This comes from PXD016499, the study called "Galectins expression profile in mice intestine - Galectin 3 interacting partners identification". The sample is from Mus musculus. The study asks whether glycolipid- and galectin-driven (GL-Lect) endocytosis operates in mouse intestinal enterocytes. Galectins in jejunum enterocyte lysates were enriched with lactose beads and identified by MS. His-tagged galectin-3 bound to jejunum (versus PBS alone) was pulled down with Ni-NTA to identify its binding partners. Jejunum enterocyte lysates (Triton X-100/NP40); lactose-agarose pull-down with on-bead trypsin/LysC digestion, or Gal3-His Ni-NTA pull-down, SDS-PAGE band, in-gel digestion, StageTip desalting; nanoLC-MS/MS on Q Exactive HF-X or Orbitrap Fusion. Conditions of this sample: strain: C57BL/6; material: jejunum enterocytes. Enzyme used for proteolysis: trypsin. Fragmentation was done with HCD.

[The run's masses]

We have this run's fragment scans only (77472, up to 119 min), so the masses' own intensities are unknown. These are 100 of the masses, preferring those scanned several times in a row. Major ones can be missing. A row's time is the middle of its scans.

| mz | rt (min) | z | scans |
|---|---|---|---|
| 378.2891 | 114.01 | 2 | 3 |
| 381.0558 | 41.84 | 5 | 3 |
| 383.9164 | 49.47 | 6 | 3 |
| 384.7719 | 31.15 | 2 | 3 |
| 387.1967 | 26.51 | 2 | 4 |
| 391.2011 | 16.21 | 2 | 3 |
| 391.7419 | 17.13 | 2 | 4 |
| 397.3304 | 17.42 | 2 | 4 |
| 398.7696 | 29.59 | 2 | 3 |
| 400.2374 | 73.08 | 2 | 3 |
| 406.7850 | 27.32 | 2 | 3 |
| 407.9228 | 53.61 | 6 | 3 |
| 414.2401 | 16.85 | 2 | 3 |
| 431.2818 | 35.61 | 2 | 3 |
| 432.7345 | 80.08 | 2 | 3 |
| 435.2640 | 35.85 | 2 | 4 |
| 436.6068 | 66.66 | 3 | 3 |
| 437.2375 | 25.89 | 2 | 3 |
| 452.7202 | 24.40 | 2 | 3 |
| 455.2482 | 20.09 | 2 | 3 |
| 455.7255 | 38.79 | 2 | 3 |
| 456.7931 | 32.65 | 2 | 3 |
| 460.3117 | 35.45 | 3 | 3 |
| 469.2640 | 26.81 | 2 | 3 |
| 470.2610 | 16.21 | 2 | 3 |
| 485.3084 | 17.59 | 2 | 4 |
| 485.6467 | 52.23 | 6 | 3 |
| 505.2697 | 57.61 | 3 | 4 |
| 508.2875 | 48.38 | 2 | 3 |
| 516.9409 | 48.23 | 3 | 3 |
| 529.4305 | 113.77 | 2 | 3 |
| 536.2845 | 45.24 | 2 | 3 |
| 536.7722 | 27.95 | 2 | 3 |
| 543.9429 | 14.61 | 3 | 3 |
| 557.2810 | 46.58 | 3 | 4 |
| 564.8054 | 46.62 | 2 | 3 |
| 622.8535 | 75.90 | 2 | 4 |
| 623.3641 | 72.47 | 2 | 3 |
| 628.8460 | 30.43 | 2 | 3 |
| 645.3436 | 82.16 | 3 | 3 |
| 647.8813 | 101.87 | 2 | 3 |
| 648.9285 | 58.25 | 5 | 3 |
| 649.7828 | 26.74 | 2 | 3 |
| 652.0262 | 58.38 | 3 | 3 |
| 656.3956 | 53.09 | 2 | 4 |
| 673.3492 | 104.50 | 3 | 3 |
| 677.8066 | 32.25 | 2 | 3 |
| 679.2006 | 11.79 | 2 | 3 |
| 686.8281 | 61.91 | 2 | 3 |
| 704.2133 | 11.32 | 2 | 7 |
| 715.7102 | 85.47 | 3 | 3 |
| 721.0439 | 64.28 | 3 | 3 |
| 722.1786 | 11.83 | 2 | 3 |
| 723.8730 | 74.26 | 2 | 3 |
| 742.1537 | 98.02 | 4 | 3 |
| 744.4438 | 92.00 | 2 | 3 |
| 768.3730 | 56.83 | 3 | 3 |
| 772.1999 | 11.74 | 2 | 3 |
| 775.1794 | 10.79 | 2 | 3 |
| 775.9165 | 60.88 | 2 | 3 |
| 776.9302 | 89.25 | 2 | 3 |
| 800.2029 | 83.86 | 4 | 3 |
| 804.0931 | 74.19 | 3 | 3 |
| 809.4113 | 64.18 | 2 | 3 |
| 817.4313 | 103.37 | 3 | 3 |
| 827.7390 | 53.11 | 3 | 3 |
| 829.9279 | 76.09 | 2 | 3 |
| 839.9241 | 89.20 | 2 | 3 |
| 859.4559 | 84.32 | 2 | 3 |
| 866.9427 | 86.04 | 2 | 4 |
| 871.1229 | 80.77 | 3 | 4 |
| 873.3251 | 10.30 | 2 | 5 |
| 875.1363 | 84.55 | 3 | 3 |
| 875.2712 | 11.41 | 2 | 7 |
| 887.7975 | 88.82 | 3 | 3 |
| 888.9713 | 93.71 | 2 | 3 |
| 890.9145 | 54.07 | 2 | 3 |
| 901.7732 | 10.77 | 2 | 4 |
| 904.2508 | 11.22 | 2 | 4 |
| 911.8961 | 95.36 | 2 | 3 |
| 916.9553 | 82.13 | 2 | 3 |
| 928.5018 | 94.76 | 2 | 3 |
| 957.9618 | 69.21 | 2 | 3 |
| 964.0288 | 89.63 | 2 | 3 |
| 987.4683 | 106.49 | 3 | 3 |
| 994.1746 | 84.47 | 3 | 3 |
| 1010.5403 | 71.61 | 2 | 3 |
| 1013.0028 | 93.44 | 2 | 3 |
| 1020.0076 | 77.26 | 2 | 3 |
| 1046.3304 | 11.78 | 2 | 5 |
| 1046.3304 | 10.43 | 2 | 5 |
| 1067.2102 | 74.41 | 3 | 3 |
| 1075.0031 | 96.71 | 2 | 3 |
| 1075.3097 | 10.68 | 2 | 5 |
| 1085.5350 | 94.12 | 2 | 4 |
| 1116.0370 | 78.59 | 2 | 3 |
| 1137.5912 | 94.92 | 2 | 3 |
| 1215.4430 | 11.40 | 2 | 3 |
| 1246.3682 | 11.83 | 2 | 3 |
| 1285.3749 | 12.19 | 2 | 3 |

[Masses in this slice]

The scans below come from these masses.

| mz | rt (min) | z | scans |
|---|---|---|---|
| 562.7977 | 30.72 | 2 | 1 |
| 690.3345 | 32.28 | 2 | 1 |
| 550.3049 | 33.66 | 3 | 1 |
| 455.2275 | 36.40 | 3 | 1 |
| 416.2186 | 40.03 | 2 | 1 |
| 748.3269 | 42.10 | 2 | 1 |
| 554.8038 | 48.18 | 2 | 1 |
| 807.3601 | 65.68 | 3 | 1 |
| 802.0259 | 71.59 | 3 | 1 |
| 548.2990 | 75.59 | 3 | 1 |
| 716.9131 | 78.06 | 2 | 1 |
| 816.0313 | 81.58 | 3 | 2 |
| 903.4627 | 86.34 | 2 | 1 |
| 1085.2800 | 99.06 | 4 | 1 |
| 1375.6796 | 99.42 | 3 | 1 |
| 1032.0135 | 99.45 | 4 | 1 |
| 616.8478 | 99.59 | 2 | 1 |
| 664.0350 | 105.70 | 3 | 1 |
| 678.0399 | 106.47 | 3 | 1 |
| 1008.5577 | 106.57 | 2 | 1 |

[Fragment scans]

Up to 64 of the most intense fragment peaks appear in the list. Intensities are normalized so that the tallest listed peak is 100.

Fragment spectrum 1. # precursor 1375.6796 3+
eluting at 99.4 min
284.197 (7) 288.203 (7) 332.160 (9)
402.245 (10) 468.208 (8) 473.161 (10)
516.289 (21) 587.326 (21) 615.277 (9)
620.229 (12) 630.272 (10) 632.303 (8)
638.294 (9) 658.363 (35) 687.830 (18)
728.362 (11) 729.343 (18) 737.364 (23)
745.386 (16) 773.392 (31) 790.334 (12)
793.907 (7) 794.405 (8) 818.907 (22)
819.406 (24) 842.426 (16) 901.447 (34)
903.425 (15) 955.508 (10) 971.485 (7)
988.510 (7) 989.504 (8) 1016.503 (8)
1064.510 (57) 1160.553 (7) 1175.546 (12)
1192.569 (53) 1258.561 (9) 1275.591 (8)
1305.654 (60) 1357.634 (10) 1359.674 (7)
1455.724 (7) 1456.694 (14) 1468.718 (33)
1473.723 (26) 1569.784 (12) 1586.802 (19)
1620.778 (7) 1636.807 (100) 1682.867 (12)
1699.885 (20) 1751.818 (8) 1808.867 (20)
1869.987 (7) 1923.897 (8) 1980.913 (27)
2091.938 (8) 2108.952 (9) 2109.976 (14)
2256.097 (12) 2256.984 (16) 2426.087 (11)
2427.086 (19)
Annotation: 288.203 [y2 +LR], 402.245 [y3 +N], 516.289 [y4 +N], 587.326 [y5 +A], 658.363 [y6 +A], 773.392 [y7 +D], 901.447 [y8 +Q], 1064.510 [y9 +Y], 1192.569 [y10 +Q], 1305.654 [y11 +L], 1468.718 [y12 +Y], 1636.807 [y14 +PA], 818.907 [y14 2+], 1751.818 [y15 +D], 1808.867 [y16 +G], 1923.897 [y17 +D], 1980.913 [y18 +G], 2108.952 [y19 +Q], 632.303 [b5], 745.386 [b6 +L], 988.510 [b8 +KD], 1160.553 [b10 +GD], 1275.591 [b11 +D], 638.294 [b11 2+], 687.830 [b12 2+ +V], 1473.723 [b13 +V], 737.364 [b13 2+], 1586.802 [b14 +I], 793.907 [b14 2+], 1699.885 [b15 +I], 1869.987 [b17 +GL], 1175.546 [y10-NH3], 2091.938 [y19-NH3], 468.208 [b4-NH3], 615.277 [b5-NH3], 728.362 [b6-NH3], 971.485 [b8-NH3], 1258.561 [b11-NH3], 1357.634 [b12-NH3], 1456.694 [b13-NH3], 1569.784 [b14-NH3], 1682.867 [b15-NH3], 284.197 [internal IIG], 332.160 [internal PAY], 794.405 [b14 2+ M+1], 819.406 [y14 2+ M+1]
Peptide: QVQEFLKDGDDVVIIGLFQGDGDPAYLQYQDAANNLR (prob. 99%)

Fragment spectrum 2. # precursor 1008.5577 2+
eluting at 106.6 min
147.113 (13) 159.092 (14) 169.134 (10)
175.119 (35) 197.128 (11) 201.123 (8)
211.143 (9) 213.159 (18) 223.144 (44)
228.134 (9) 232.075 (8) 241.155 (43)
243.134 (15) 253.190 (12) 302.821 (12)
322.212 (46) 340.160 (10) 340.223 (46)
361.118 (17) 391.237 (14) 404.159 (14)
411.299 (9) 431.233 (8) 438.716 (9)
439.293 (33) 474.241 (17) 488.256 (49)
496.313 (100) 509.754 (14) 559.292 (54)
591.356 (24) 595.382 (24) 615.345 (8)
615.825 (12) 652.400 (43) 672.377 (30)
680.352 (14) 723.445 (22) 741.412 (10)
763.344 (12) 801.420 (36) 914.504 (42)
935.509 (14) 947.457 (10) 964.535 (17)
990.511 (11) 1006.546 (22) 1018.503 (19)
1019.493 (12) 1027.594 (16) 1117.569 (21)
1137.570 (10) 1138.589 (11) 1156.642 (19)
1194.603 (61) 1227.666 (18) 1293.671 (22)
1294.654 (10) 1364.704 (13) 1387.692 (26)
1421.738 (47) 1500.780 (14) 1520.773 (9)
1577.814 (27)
Annotation: 147.113 [y1 +K], 391.237 [y3 +LM], 591.356 [y5 +SI], 935.509 [y8 +C(cam)AI], 1006.546 [y9 +A], 1137.570 [y10 +M], 1194.603 [y11 +G], 1293.671 [y12 +V], 1364.704 [y13 +A], 1421.738 [y14 +G], 1520.773 [y15 +V], 1577.814 [y16 +G], 241.155 [b2 +(+26)-IT], 340.223 [b3 +V], 439.293 [b4 +V], 496.313 [b5 +G], 595.382 [b6 +V], 652.400 [b7 +G], 723.445 [b8 +A], 223.144 [b2-H2O], 322.212 [b3-H2O], 1294.654 [b14-H2O], 213.159 [a2], 411.299 [a4], 201.123 [internal TV], 228.134 [internal VGA], 232.075 [internal AC(cam)]
Peptide: (+26)-ITVVGVGAVGMAC(cam)AISILMK (prob. 90%)

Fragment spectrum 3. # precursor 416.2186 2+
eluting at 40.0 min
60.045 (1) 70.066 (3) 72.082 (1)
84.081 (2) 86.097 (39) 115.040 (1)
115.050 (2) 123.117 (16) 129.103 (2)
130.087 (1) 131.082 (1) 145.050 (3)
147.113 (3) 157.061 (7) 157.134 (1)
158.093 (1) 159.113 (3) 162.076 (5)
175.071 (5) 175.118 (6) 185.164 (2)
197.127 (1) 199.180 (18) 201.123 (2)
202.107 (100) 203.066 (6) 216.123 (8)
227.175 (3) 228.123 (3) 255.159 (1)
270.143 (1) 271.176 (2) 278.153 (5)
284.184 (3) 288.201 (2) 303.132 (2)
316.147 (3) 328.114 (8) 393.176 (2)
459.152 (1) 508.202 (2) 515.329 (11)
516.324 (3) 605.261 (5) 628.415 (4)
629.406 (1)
Annotation: 147.113 [y1 +K], 278.153 [y2 +M], 393.176 [y3 +D], 508.202 [y4 +D], 605.261 [y5 +P], 303.132 [y5 2+], 227.175 [b2 +LL], 129.103 [y1-H2O], 130.087 [y1-NH3], 199.180 [a2], 328.114 [internal PDD], 459.152 [internal PDDM], 70.066 [imm. P], 84.081 [imm. K-NH3], 86.097 [imm. L/I]
Peptide: LLPDDMK (prob. 99%)

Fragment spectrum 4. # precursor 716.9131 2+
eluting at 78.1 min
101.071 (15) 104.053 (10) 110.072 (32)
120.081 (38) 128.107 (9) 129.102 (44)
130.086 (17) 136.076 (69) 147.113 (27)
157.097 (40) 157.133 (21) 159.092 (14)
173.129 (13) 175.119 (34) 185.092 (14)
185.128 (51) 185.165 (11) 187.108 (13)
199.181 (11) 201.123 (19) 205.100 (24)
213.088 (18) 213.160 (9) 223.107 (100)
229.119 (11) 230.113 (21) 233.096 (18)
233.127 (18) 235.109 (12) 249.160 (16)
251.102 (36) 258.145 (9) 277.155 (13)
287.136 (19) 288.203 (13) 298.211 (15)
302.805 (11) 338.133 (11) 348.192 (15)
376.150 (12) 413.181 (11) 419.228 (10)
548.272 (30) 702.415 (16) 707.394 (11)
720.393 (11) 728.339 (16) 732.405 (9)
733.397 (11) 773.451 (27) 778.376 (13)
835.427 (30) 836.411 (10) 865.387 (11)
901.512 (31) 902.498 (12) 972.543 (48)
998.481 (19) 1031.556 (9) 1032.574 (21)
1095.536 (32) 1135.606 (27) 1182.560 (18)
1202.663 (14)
Annotation: 175.119 [y1 +R], 288.203 [y2 +L], 702.415 [y6], 773.451 [y7 +A], 901.512 [y8 +Q], 972.543 [y9 +A], 1135.606 [y10 +Y], 185.128 [b2 +LA], 298.211 [b3 +L], 157.133 [a2], 348.192 [internal ALY], 419.228 [internal ALYA], 101.071 [imm. Q], 136.076 [imm. Y]
Peptide: LALYAQATEALLR (prob. 99%)
Likely also present: SYSPYDMLESIK, charge 2, m/z 716.84; its peaks: 147.113 [y1], 251.102 [b2], 338.133 [b3], 720.393 [y6], 835.427 [y7], 998.481 [y8], 1095.536 [y9]

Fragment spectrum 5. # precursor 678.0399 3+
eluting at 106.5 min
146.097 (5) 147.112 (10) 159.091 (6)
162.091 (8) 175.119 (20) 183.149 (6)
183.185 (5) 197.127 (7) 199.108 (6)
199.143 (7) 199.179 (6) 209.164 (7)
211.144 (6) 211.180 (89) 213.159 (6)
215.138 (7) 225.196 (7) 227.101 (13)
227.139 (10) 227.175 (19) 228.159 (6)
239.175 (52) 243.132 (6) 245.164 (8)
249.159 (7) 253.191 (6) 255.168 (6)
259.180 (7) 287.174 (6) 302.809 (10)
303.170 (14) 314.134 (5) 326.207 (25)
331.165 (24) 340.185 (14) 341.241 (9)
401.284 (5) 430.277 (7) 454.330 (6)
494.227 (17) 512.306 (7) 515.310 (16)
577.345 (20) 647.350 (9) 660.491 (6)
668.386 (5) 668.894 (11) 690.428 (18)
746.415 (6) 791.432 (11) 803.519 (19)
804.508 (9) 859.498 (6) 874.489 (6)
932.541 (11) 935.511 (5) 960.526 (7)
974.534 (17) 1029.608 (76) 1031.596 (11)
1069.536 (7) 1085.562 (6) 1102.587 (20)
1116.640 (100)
Annotation: none made
Peptide: not identified

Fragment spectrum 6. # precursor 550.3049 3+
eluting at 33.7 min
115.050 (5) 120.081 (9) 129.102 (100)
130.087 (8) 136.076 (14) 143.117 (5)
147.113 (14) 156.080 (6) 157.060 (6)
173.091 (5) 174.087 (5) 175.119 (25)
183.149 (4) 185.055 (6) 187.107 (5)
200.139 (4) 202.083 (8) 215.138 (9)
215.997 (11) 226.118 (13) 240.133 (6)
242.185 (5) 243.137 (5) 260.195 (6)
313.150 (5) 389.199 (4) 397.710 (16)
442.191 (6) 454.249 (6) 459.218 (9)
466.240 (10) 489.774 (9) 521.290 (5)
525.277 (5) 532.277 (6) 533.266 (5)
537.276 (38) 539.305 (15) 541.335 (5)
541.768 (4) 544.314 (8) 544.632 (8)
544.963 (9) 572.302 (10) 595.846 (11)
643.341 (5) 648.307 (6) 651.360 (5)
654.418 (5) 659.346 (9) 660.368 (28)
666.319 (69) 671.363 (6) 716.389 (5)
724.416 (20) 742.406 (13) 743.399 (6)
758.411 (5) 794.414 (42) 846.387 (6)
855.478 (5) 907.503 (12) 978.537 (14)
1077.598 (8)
Annotation: 175.119 [y1 +R], 466.240 [y3 +YQ], 537.276 [y4 +A], 666.319 [y5 +E], 794.414 [y6 +K], 397.710 [y6 2+], 907.503 [y7 +I], 454.249 [y7 2+], 978.537 [y8 +A], 489.774 [y8 2+], 1077.598 [y9 +V], 539.305 [y9 2+], 595.846 [y10 2+ +I], 660.368 [y11 2+ +E], 724.416 [y12 2+ +K], 521.290 [y13 3+ +N], 202.083 [b2 +SN], 459.218 [b4 +KE], 572.302 [b5 +I], 671.363 [b6 +V], 742.406 [b7 +A], 648.307 [y5-H2O], 389.199 [y6-NH3 2+], 651.360 [y11-H2O 2+], 185.055 [b2-NH3], 313.150 [b3-NH3], 442.191 [b4-NH3], 174.087 [a2], 544.632 [parent-NH3 3+], 242.185 [internal IK], 136.076 [imm. Y], 544.963 [parent-NH3 3+ M+1]
Peptide: SNKEIVAIKEAYQR (prob. 99%)

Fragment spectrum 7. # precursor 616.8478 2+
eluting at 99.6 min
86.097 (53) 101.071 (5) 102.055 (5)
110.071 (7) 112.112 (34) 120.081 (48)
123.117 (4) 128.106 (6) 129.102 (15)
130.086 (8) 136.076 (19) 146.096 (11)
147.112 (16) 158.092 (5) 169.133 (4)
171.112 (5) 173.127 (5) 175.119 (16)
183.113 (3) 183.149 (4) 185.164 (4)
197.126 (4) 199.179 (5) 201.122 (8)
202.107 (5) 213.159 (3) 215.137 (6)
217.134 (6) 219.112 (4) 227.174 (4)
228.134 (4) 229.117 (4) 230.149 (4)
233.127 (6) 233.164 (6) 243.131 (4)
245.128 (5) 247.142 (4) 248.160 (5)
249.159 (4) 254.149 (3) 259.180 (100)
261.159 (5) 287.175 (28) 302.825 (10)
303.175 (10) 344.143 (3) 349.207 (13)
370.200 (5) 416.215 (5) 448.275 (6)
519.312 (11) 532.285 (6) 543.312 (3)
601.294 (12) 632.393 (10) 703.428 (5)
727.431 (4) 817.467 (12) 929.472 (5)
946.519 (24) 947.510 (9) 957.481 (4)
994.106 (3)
Annotation: 147.112 [y1 +K], 248.160 [y2 +T], 349.207 [y3 +T], 448.275 [y4 +V], 519.312 [y5 +A], 632.393 [y6 +L], 703.428 [y7 +A], 817.467 [y8 +N], 946.519 [y9 +E], 287.175 [b2 +(+26)-FL], 416.215 [b3 +E], 601.294 [b5 +NA], 129.102 [y1-H2O], 130.086 [y1-NH3], 230.149 [y2-H2O], 146.096 [a1], 259.180 [a2], 171.112 [internal AV], 173.127 [internal VT-CO], 183.113 [internal VT-H2O], 201.122 [internal VT], 215.137 [internal LE-CO], 243.131 [internal LE], 86.097 [imm. L/I], 102.055 [imm. E], 120.081 [imm. F]
Peptide: (+26)-FLENALAVTTK (prob. 85%); else something unlisted (prob. 15%)

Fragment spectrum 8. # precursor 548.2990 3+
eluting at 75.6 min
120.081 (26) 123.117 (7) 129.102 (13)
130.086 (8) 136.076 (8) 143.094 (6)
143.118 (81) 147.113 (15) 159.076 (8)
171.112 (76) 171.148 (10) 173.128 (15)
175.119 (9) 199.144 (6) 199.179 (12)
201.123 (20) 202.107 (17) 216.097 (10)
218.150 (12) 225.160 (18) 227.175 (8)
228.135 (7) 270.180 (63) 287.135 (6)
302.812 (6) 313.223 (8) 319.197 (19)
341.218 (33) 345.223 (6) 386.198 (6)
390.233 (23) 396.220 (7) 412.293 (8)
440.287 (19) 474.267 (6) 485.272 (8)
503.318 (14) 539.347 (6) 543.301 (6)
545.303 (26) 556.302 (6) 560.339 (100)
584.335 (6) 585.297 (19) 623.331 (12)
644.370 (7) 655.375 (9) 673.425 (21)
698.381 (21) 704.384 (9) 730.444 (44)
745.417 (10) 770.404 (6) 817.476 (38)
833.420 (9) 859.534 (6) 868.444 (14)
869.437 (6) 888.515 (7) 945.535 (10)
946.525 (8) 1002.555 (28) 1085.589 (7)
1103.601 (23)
Annotation: none made
Peptide: none found

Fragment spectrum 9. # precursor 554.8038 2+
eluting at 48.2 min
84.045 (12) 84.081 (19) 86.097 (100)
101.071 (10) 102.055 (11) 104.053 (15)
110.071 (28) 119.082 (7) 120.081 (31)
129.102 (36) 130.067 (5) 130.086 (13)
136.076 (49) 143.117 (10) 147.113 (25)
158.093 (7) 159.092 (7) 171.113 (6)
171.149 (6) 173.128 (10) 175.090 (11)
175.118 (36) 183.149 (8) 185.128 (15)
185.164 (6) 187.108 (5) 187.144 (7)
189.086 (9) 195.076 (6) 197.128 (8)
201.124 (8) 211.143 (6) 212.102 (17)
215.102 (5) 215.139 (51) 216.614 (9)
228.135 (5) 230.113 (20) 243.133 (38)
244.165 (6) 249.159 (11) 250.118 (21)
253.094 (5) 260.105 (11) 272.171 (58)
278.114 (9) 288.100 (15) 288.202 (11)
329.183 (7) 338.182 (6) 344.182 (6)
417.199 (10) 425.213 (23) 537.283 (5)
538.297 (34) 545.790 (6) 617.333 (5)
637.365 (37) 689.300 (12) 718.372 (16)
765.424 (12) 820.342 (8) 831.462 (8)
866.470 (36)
Annotation: 175.118 [y1 +R], 338.182 [y2 +Y], 425.213 [y3 +S], 538.297 [y4 +L], 637.365 [y5 +V], 765.424 [y6 +Q], 866.470 [y7 +T], 243.133 [b2 +LE], 344.182 [b3 +T], 158.093 [y1-NH3], 215.139 [a2], 173.128 [internal LS-CO], 201.124 [internal LS], 212.102 [internal TQ-H2O], 228.135 [internal QV], 230.113 [internal TQ], 329.183 [internal TQV], 84.045 [imm. E-H2O], 86.097 [imm. L/I], 101.071 [imm. Q], 102.055 [imm. E], 136.076 [imm. Y]
Peptide: LETQVLSYR (prob. 99%)

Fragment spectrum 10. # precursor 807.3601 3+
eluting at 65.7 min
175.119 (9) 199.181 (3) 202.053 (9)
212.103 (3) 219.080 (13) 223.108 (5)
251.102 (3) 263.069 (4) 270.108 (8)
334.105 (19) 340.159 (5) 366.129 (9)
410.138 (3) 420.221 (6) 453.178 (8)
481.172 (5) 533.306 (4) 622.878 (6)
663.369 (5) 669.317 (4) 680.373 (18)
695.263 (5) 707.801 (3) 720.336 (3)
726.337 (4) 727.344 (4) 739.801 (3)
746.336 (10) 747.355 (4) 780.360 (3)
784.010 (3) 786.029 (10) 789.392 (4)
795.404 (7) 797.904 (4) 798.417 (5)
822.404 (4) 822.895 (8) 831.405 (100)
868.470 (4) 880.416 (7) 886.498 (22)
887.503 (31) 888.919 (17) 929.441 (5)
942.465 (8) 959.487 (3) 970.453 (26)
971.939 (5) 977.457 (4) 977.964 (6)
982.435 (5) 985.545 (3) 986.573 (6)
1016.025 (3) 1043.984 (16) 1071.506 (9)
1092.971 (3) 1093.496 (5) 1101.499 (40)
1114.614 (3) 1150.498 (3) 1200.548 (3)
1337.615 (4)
Annotation: 175.119 [y1 +R], 420.221 [y4 +SGT], 533.306 [y5 +I], 680.373 [y6 +F], 795.404 [y7 +D], 942.465 [y8 +F], 1071.506 [y9 +E], 1200.548 [y10 +E], 1337.615 [y11 +H], 669.317 [y11 2+], 747.355 [y12 2+ +R], 831.405 [y14 2+ +PA], 888.919 [y15 2+ +D], 970.453 [y16 2+ +Y], 1043.984 [y17 2+ +F], 1101.499 [y18 2+ +D], 219.080 [b2 +AM(ox)], 334.105 [b3 +D], 481.172 [b4 +F], 739.801 [b12 2+], 822.404 [y14-H2O 2+], 822.895 [y14-NH3 2+], 880.416 [y15-NH3 2+], 1092.971 [y18-NH3 2+], 270.108 [b3-CH4SO], 695.263 [b6-CH4SO], 453.178 [a4], 786.029 [parent-CH4SO 3+], 263.069 [internal M(ox)D], 410.138 [internal M(ox)DF]
Peptide: AM(ox)DFYDPARHEEFDFISGTR (prob. 99%)

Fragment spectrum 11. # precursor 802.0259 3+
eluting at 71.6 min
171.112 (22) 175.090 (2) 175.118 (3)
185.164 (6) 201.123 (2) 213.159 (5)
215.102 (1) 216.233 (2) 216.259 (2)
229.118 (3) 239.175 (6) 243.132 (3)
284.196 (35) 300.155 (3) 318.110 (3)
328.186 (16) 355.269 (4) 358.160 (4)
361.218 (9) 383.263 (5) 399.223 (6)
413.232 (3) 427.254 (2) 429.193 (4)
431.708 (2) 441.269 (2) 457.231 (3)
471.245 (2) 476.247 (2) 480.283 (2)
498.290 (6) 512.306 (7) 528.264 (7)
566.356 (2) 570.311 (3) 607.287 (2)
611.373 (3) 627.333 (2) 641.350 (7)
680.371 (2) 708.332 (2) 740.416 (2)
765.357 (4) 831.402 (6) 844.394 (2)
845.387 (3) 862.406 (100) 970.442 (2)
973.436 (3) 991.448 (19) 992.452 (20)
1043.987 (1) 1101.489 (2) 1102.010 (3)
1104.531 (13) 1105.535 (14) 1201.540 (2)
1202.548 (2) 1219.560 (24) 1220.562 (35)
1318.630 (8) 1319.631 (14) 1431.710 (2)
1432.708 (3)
Compared with scan 10, the neutral mass is about 16.00 Da lighter. Recurring here: that scan's y1, y6, y14 2+, y16 2+, y17 2+ and y18 2+. Shifted by that mass: that scan's b3 to 318.110.
Annotation: 175.118 [y1 +R], 680.371 [y6], 831.402 [y14 2+], 970.442 [y16 2+ +YD], 1043.987 [y17 2+ +F], 1101.489 [y18 2+ +D], 318.110 [b3 +AMD], 175.090 [a2]
Peptide: AMDFYDPARHEEFDFISGTR (prob. 90%)

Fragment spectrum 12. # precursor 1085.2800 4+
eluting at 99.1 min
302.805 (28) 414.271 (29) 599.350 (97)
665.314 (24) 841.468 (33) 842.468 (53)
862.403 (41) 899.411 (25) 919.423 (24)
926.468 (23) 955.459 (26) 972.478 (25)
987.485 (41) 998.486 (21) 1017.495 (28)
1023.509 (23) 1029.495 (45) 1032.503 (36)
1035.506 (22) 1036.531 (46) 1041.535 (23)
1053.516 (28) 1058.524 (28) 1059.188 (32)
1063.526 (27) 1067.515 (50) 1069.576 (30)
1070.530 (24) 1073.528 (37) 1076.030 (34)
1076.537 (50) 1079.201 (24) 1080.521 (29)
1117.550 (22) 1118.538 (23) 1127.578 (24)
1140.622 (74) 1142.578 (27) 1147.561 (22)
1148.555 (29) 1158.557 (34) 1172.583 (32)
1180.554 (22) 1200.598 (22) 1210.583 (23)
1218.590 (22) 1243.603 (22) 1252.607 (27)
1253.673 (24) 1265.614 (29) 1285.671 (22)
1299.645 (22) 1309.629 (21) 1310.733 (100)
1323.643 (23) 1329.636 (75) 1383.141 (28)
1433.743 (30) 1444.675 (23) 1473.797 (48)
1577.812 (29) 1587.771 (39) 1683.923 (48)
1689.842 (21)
Annotation: 1117.550 [y9], 1329.636 [y11 +PD], 665.314 [y11 2+], 1444.675 [y12 +D], 1158.557 [y19 2+], 1252.607 [y21 2+ +GM], 1309.629 [y22 2+ +N], 1383.141 [y23 2+ +F], 1058.524 [y27 3+], 1147.561 [y30 3+ +GPL], 899.411 [y15-NH3 2+], 1243.603 [y21-H2O 2+]
Peptide: GYYEQTGVGPLPVVLFNGMPFEKEQLDPDELETITM(ox)HK (prob. 60%); else something unlisted (prob. 40%)

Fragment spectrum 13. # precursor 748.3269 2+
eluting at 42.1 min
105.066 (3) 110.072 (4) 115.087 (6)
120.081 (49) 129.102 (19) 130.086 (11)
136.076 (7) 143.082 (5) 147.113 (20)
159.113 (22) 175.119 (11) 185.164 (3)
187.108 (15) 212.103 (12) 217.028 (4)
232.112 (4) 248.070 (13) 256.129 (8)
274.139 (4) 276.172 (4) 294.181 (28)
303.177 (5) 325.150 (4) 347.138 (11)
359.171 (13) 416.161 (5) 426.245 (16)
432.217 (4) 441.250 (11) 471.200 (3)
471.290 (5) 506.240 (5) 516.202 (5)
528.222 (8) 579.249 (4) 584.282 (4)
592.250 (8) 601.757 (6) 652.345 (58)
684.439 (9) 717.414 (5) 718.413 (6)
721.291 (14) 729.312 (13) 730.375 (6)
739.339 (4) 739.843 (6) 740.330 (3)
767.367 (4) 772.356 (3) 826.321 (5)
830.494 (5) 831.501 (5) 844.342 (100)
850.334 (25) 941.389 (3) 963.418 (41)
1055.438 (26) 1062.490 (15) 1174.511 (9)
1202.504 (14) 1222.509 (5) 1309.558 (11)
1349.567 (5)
Annotation: 175.119 [y1 +R], 303.177 [y2 +Q], 432.217 [y3 +E], 592.250 [y4 +C(cam)], 721.291 [y5 +E], 850.334 [y6 +E], 963.418 [y7 +L], 1062.490 [y8 +V], 1222.509 [y9 +C(cam)], 1309.558 [y10 +S], 187.108 [b2 +SV], 274.139 [b3 +S], 256.129 [b3-H2O], 416.161 [b4-H2O], 159.113 [a2], 347.138 [internal VSC(cam)]
Peptide: SVSC(cam)VLEEC(cam)EQR (prob. 99%)

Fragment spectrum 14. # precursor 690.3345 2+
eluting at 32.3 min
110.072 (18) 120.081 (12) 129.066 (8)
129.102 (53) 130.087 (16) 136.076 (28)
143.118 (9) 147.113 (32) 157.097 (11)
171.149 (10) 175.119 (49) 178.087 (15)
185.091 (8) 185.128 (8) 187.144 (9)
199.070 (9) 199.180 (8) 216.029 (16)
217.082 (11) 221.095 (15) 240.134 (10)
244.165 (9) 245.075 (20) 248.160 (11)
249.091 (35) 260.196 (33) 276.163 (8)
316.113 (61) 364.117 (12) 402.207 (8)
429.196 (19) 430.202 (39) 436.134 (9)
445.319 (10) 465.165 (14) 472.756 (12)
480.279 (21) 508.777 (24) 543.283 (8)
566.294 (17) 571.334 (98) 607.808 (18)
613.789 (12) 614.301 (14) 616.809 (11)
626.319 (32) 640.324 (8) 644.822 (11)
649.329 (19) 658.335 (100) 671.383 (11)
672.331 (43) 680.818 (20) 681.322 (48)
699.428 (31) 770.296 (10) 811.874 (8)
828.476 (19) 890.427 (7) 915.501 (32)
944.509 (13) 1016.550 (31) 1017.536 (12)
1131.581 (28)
Annotation: 175.119 [y1 +R], 571.334 [y4 +PLW], 699.428 [y5 +K], 828.476 [y6 +E], 915.501 [y7 +S], 1016.550 [y8 +T], 508.777 [y8 2+], 1131.581 [y9 +D], 566.294 [y9 2+], 616.809 [y10 2+ +T], 249.091 [b2 +M(ox)T], 364.117 [b3 +D], 465.165 [b4 +T], 607.808 [y10-H2O 2+], 185.091 [b2-CH4SO], 221.095 [a2], 658.335 [parent-CH4SO 2+], 681.322 [parent-H2O 2+]
Peptide: M(ox)TDTSEKPLWR (prob. 99%)

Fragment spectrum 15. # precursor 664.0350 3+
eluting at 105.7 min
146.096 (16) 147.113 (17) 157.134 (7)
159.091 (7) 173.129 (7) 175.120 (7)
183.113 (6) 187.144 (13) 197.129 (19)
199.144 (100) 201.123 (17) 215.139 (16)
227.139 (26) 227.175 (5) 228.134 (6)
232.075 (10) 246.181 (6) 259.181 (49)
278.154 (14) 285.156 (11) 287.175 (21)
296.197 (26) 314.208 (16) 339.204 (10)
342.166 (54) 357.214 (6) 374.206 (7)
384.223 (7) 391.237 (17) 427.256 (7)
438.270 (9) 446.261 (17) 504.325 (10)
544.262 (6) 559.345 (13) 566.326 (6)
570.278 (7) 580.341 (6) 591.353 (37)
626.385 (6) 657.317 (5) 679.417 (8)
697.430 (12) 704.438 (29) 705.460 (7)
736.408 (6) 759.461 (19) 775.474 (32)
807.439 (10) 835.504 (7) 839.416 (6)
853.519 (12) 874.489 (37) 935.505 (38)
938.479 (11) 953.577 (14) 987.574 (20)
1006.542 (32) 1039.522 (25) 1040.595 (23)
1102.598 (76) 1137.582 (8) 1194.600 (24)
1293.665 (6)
Against scan 2, the neutral mass is about 26.02 Da lighter. Shared peaks include that scan's y1, y3, y5, y8, y9, y10, y11 and y12. Shifted by that mass: that scan's b2 to 215.139, b3 to 314.208, b7 to 626.385, b8 to 697.430.
Annotation: 147.113 [y1 +K], 278.154 [y2 +M], 391.237 [y3 +L], 504.325 [y4 +I], 591.353 [y5 +S], 704.438 [y6 +I], 775.474 [y7 +A], 935.505 [y8 +C(cam)], 1006.542 [y9 +A], 1137.582 [y10 +M], 1194.600 [y11 +G], 1293.665 [y12 +V], 215.139 [b2 +IT], 314.208 [b3 +V], 626.385 [b7], 697.430 [b8 +A], 853.519 [b10 +VG], 374.206 [y3-NH3], 287.175 [y5-H2O 2+], 197.129 [b2-H2O], 296.197 [b3-H2O], 679.417 [b8-H2O], 835.504 [b10-H2O], 187.144 [a2], 228.134 [internal VGA], 285.156 [internal GVGA], 357.214 [internal TVVG]
Peptide: ITVVGVGAVGMAC(cam)AISILMK (prob. 99%)

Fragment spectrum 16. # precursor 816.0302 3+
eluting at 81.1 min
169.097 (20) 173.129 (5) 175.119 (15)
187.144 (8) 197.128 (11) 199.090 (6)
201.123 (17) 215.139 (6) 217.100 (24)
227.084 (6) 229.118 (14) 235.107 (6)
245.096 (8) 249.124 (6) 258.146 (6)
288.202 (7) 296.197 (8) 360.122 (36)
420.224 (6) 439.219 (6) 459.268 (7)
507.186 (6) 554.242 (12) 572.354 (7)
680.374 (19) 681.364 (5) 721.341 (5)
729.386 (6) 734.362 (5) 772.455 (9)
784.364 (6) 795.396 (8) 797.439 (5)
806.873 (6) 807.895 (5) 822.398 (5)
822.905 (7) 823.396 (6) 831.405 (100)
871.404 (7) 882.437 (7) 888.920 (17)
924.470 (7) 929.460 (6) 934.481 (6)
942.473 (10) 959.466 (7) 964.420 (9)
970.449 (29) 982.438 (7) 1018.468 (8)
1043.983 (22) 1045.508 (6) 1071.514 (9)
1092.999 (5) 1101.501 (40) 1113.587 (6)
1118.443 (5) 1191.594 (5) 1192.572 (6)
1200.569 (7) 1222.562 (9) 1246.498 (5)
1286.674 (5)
Relative to scan 11, the neutral mass is about 42.01 Da heavier. Recurring here: scan 11's y1, y6, y14 2+, y16 2+, y17 2+ and y18 2+. Shifted by that mass: scan 11's b3 to 360.122.
Annotation: 175.119 [y1 +R], 420.224 [y4 +SGT], 680.374 [y6 +FI], 795.396 [y7 +D], 942.473 [y8 +F], 1071.514 [y9 +E], 1200.569 [y10 +E], 831.405 [y14 2+], 888.920 [y15 2+ +D], 970.449 [y16 2+ +Y], 1043.983 [y17 2+ +F], 1101.501 [y18 2+ +D], 245.096 [b2 +(ac)-AM], 360.122 [b3 +D], 507.186 [b4 +F], 258.146 [y5-H2O 2+], 924.470 [y8-H2O], 822.398 [y14-H2O 2+], 822.905 [y14-NH3 2+], 1092.999 [y18-NH3 2+], 227.084 [b2-H2O], 217.100 [a2], 169.097 [internal PA], 173.129 [internal IS-CO], 201.123 [internal IS]
Peptide: (ac)-AMDFYDPARHEEFDFISGTR (prob. 85%); else something unlisted (prob. 15%)

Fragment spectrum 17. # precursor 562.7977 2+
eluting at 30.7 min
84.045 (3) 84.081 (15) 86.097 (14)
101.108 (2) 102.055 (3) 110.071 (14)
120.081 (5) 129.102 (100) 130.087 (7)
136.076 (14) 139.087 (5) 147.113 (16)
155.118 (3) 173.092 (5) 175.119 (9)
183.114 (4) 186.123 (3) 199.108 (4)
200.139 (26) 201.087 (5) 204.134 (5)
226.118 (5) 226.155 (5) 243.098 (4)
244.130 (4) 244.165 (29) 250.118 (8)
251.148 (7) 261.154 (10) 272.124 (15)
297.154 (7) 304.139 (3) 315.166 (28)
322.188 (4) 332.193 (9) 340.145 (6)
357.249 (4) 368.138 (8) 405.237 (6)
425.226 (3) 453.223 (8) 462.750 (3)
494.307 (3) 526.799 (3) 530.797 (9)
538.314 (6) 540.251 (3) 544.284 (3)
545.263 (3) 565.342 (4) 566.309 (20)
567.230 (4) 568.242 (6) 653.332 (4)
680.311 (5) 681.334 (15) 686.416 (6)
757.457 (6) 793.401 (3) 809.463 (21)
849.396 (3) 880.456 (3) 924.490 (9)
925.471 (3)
Annotation: 147.113 [y1 +K], 204.134 [y2 +G], 261.154 [y3 +G], 332.193 [y4 +A], 686.416 [y8], 757.457 [y9 +A], 368.138 [b3 +(ac)-MGH], 567.230 [b6 +AGA], 680.311 [b7 +I], 793.401 [b8 +I], 129.102 [y1-H2O], 130.087 [y1-NH3], 186.123 [y2-H2O], 244.130 [y3-NH3], 315.166 [y4-NH3], 340.145 [a3], 84.081 [imm. K-NH3], 86.097 [imm. L/I], 101.108 [imm. K], 110.071 [imm. H]
Peptide: (ac)-MGHAGAIIAGGK (prob. 85%); else something unlisted (prob. 15%)

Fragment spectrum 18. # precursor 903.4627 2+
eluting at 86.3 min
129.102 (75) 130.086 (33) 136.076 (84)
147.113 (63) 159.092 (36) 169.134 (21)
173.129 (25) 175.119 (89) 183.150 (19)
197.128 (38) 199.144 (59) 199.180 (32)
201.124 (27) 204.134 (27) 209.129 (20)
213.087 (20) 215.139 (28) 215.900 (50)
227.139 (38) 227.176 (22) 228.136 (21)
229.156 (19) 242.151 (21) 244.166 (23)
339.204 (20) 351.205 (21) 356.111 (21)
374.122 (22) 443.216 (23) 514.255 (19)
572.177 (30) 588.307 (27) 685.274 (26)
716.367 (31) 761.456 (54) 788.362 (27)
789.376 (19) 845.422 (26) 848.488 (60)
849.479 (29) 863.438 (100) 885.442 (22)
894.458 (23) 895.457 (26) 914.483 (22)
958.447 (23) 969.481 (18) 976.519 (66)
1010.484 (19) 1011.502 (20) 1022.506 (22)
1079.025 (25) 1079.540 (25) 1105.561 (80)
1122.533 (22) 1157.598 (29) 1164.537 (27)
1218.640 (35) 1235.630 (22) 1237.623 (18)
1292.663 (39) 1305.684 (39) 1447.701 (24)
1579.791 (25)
Annotation: 147.113 [y1 +K], 761.456 [y6], 848.488 [y7 +S], 1235.630 [y10 +C(cam)NL], 1292.663 [y11 +G], 1579.791 [y14 +TDA], 227.139 [b2 +(ac)-AL], 443.216 [b4 +TD], 514.255 [b5 +A], 958.447 [b9], 129.102 [y1-H2O], 130.086 [y1-NH3], 1218.640 [y10-NH3], 209.129 [b2-H2O], 199.144 [a2], 894.458 [parent-H2O 2+], 339.204 [internal PLQ], 136.076 [imm. Y]
Peptide: (ac)-ALTDAGC(cam)NLSPLQYIK (prob. 30%); else something unlisted (prob. 70%)

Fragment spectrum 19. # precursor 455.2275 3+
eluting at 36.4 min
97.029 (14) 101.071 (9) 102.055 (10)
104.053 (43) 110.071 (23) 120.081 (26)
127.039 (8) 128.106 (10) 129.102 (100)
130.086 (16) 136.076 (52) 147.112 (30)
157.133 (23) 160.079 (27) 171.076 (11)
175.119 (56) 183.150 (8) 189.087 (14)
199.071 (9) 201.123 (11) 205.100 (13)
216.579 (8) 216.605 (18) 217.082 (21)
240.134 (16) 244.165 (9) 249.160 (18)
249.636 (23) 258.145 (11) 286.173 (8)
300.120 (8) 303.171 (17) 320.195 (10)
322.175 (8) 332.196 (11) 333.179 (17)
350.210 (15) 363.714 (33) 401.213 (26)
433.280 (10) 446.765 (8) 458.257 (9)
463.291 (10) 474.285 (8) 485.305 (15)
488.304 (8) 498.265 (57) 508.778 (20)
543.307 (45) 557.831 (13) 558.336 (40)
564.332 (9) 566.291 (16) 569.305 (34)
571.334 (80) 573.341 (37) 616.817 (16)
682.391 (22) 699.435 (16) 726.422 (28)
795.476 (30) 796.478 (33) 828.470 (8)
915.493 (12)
Against scan 14, this peptide measures about 15.99 Da lighter. The peaks in common include scan 14's y1, y4, y5, y6, y7, y8 2+, y9 2+ and y10 2+.
Annotation: 175.119 [y1 +R], 474.285 [y3 +LW], 571.334 [y4 +P], 286.173 [y4 2+], 699.435 [y5 +K], 828.470 [y6 +E], 915.493 [y7 +S], 458.257 [y7 2+], 508.778 [y8 2+ +T], 566.291 [y9 2+ +D], 616.817 [y10 2+ +T], 682.391 [y5-NH3], 205.100 [a2], 102.055 [imm. E], 104.053 [imm. M]
Peptide: MTDTSEKPLWR (prob. 99%)

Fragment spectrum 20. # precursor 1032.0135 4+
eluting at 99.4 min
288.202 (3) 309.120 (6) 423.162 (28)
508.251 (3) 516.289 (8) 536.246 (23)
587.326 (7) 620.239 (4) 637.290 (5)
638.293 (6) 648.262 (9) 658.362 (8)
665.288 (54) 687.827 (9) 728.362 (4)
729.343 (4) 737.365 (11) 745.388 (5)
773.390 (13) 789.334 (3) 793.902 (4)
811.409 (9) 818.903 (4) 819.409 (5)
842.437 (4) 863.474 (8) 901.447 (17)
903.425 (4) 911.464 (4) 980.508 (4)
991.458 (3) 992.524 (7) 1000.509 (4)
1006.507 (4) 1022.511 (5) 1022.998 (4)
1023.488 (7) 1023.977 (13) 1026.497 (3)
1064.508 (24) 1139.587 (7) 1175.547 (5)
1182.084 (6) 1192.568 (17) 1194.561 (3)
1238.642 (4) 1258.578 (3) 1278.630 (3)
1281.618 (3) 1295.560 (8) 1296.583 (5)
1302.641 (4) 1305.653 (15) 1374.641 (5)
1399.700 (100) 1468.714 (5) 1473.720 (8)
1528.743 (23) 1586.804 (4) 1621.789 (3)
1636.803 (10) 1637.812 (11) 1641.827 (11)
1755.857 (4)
Same neutral mass as scan 1, at another charge and at about the same time. The peaks in common include that scan's y7, y8, y9, y10, y11, y12, y14 and y14 2+.
Annotation: 288.202 [y2 +LR], 516.289 [y4 +NN], 587.326 [y5 +A], 658.362 [y6 +A], 773.390 [y7 +D], 901.447 [y8 +Q], 1064.508 [y9 +Y], 1192.568 [y10 +Q], 1305.653 [y11 +L], 1468.714 [y12 +Y], 1636.803 [y14 +PA], 818.903 [y14 2+], 745.388 [b6], 638.293 [b11 2+], 1374.641 [b12 +V], 687.827 [b12 2+], 1473.720 [b13 +V], 737.365 [b13 2+], 1586.804 [b14 +I], 793.902 [b14 2+], 1175.547 [y10-NH3], 728.362 [b6-NH3], 1000.509 [b18-NH3 2+], 819.409 [y14 2+ M+1], 1637.812 [y14 M+1]
Peptide: QVQEFLKDGDDVVIIGLFQGDGDPAYLQYQDAANNLR (prob. 90%)

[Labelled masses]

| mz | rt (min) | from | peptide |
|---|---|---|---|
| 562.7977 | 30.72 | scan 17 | (ac)-MGHAGAIIAGGK |
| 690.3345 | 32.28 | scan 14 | M(ox)TDTSEKPLWR |
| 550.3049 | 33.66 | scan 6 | SNKEIVAIKEAYQR |
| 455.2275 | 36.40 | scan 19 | MTDTSEKPLWR |
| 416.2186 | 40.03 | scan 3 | LLPDDMK |
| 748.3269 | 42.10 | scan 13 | SVSC(cam)VLEEC(cam)EQR |
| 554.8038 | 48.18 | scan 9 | LETQVLSYR |
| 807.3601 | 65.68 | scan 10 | AM(ox)DFYDPARHEEFDFISGTR |
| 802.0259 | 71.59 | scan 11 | AMDFYDPARHEEFDFISGTR |
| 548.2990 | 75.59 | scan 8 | no label |
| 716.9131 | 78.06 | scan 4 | LALYAQATEALLR |
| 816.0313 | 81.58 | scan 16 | (ac)-AMDFYDPARHEEFDFISGTR |
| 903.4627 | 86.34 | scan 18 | (ac)-ALTDAGC(cam)NLSPLQYIK (only a guess) |
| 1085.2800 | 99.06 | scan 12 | GYYEQTGVGPLPVVLFNGMPFEKEQLDPDELETITM(ox)HK (uncertain) |
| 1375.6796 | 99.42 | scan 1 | QVQEFLKDGDDVVIIGLFQGDGDPAYLQYQDAANNLR |
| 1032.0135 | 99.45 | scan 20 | QVQEFLKDGDDVVIIGLFQGDGDPAYLQYQDAANNLR |
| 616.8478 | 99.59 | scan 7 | (+26)-FLENALAVTTK |
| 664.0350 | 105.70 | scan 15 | ITVVGVGAVGMAC(cam)AISILMK |
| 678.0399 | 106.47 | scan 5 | no label |
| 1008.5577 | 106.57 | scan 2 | (+26)-ITVVGVGAVGMAC(cam)AISILMK |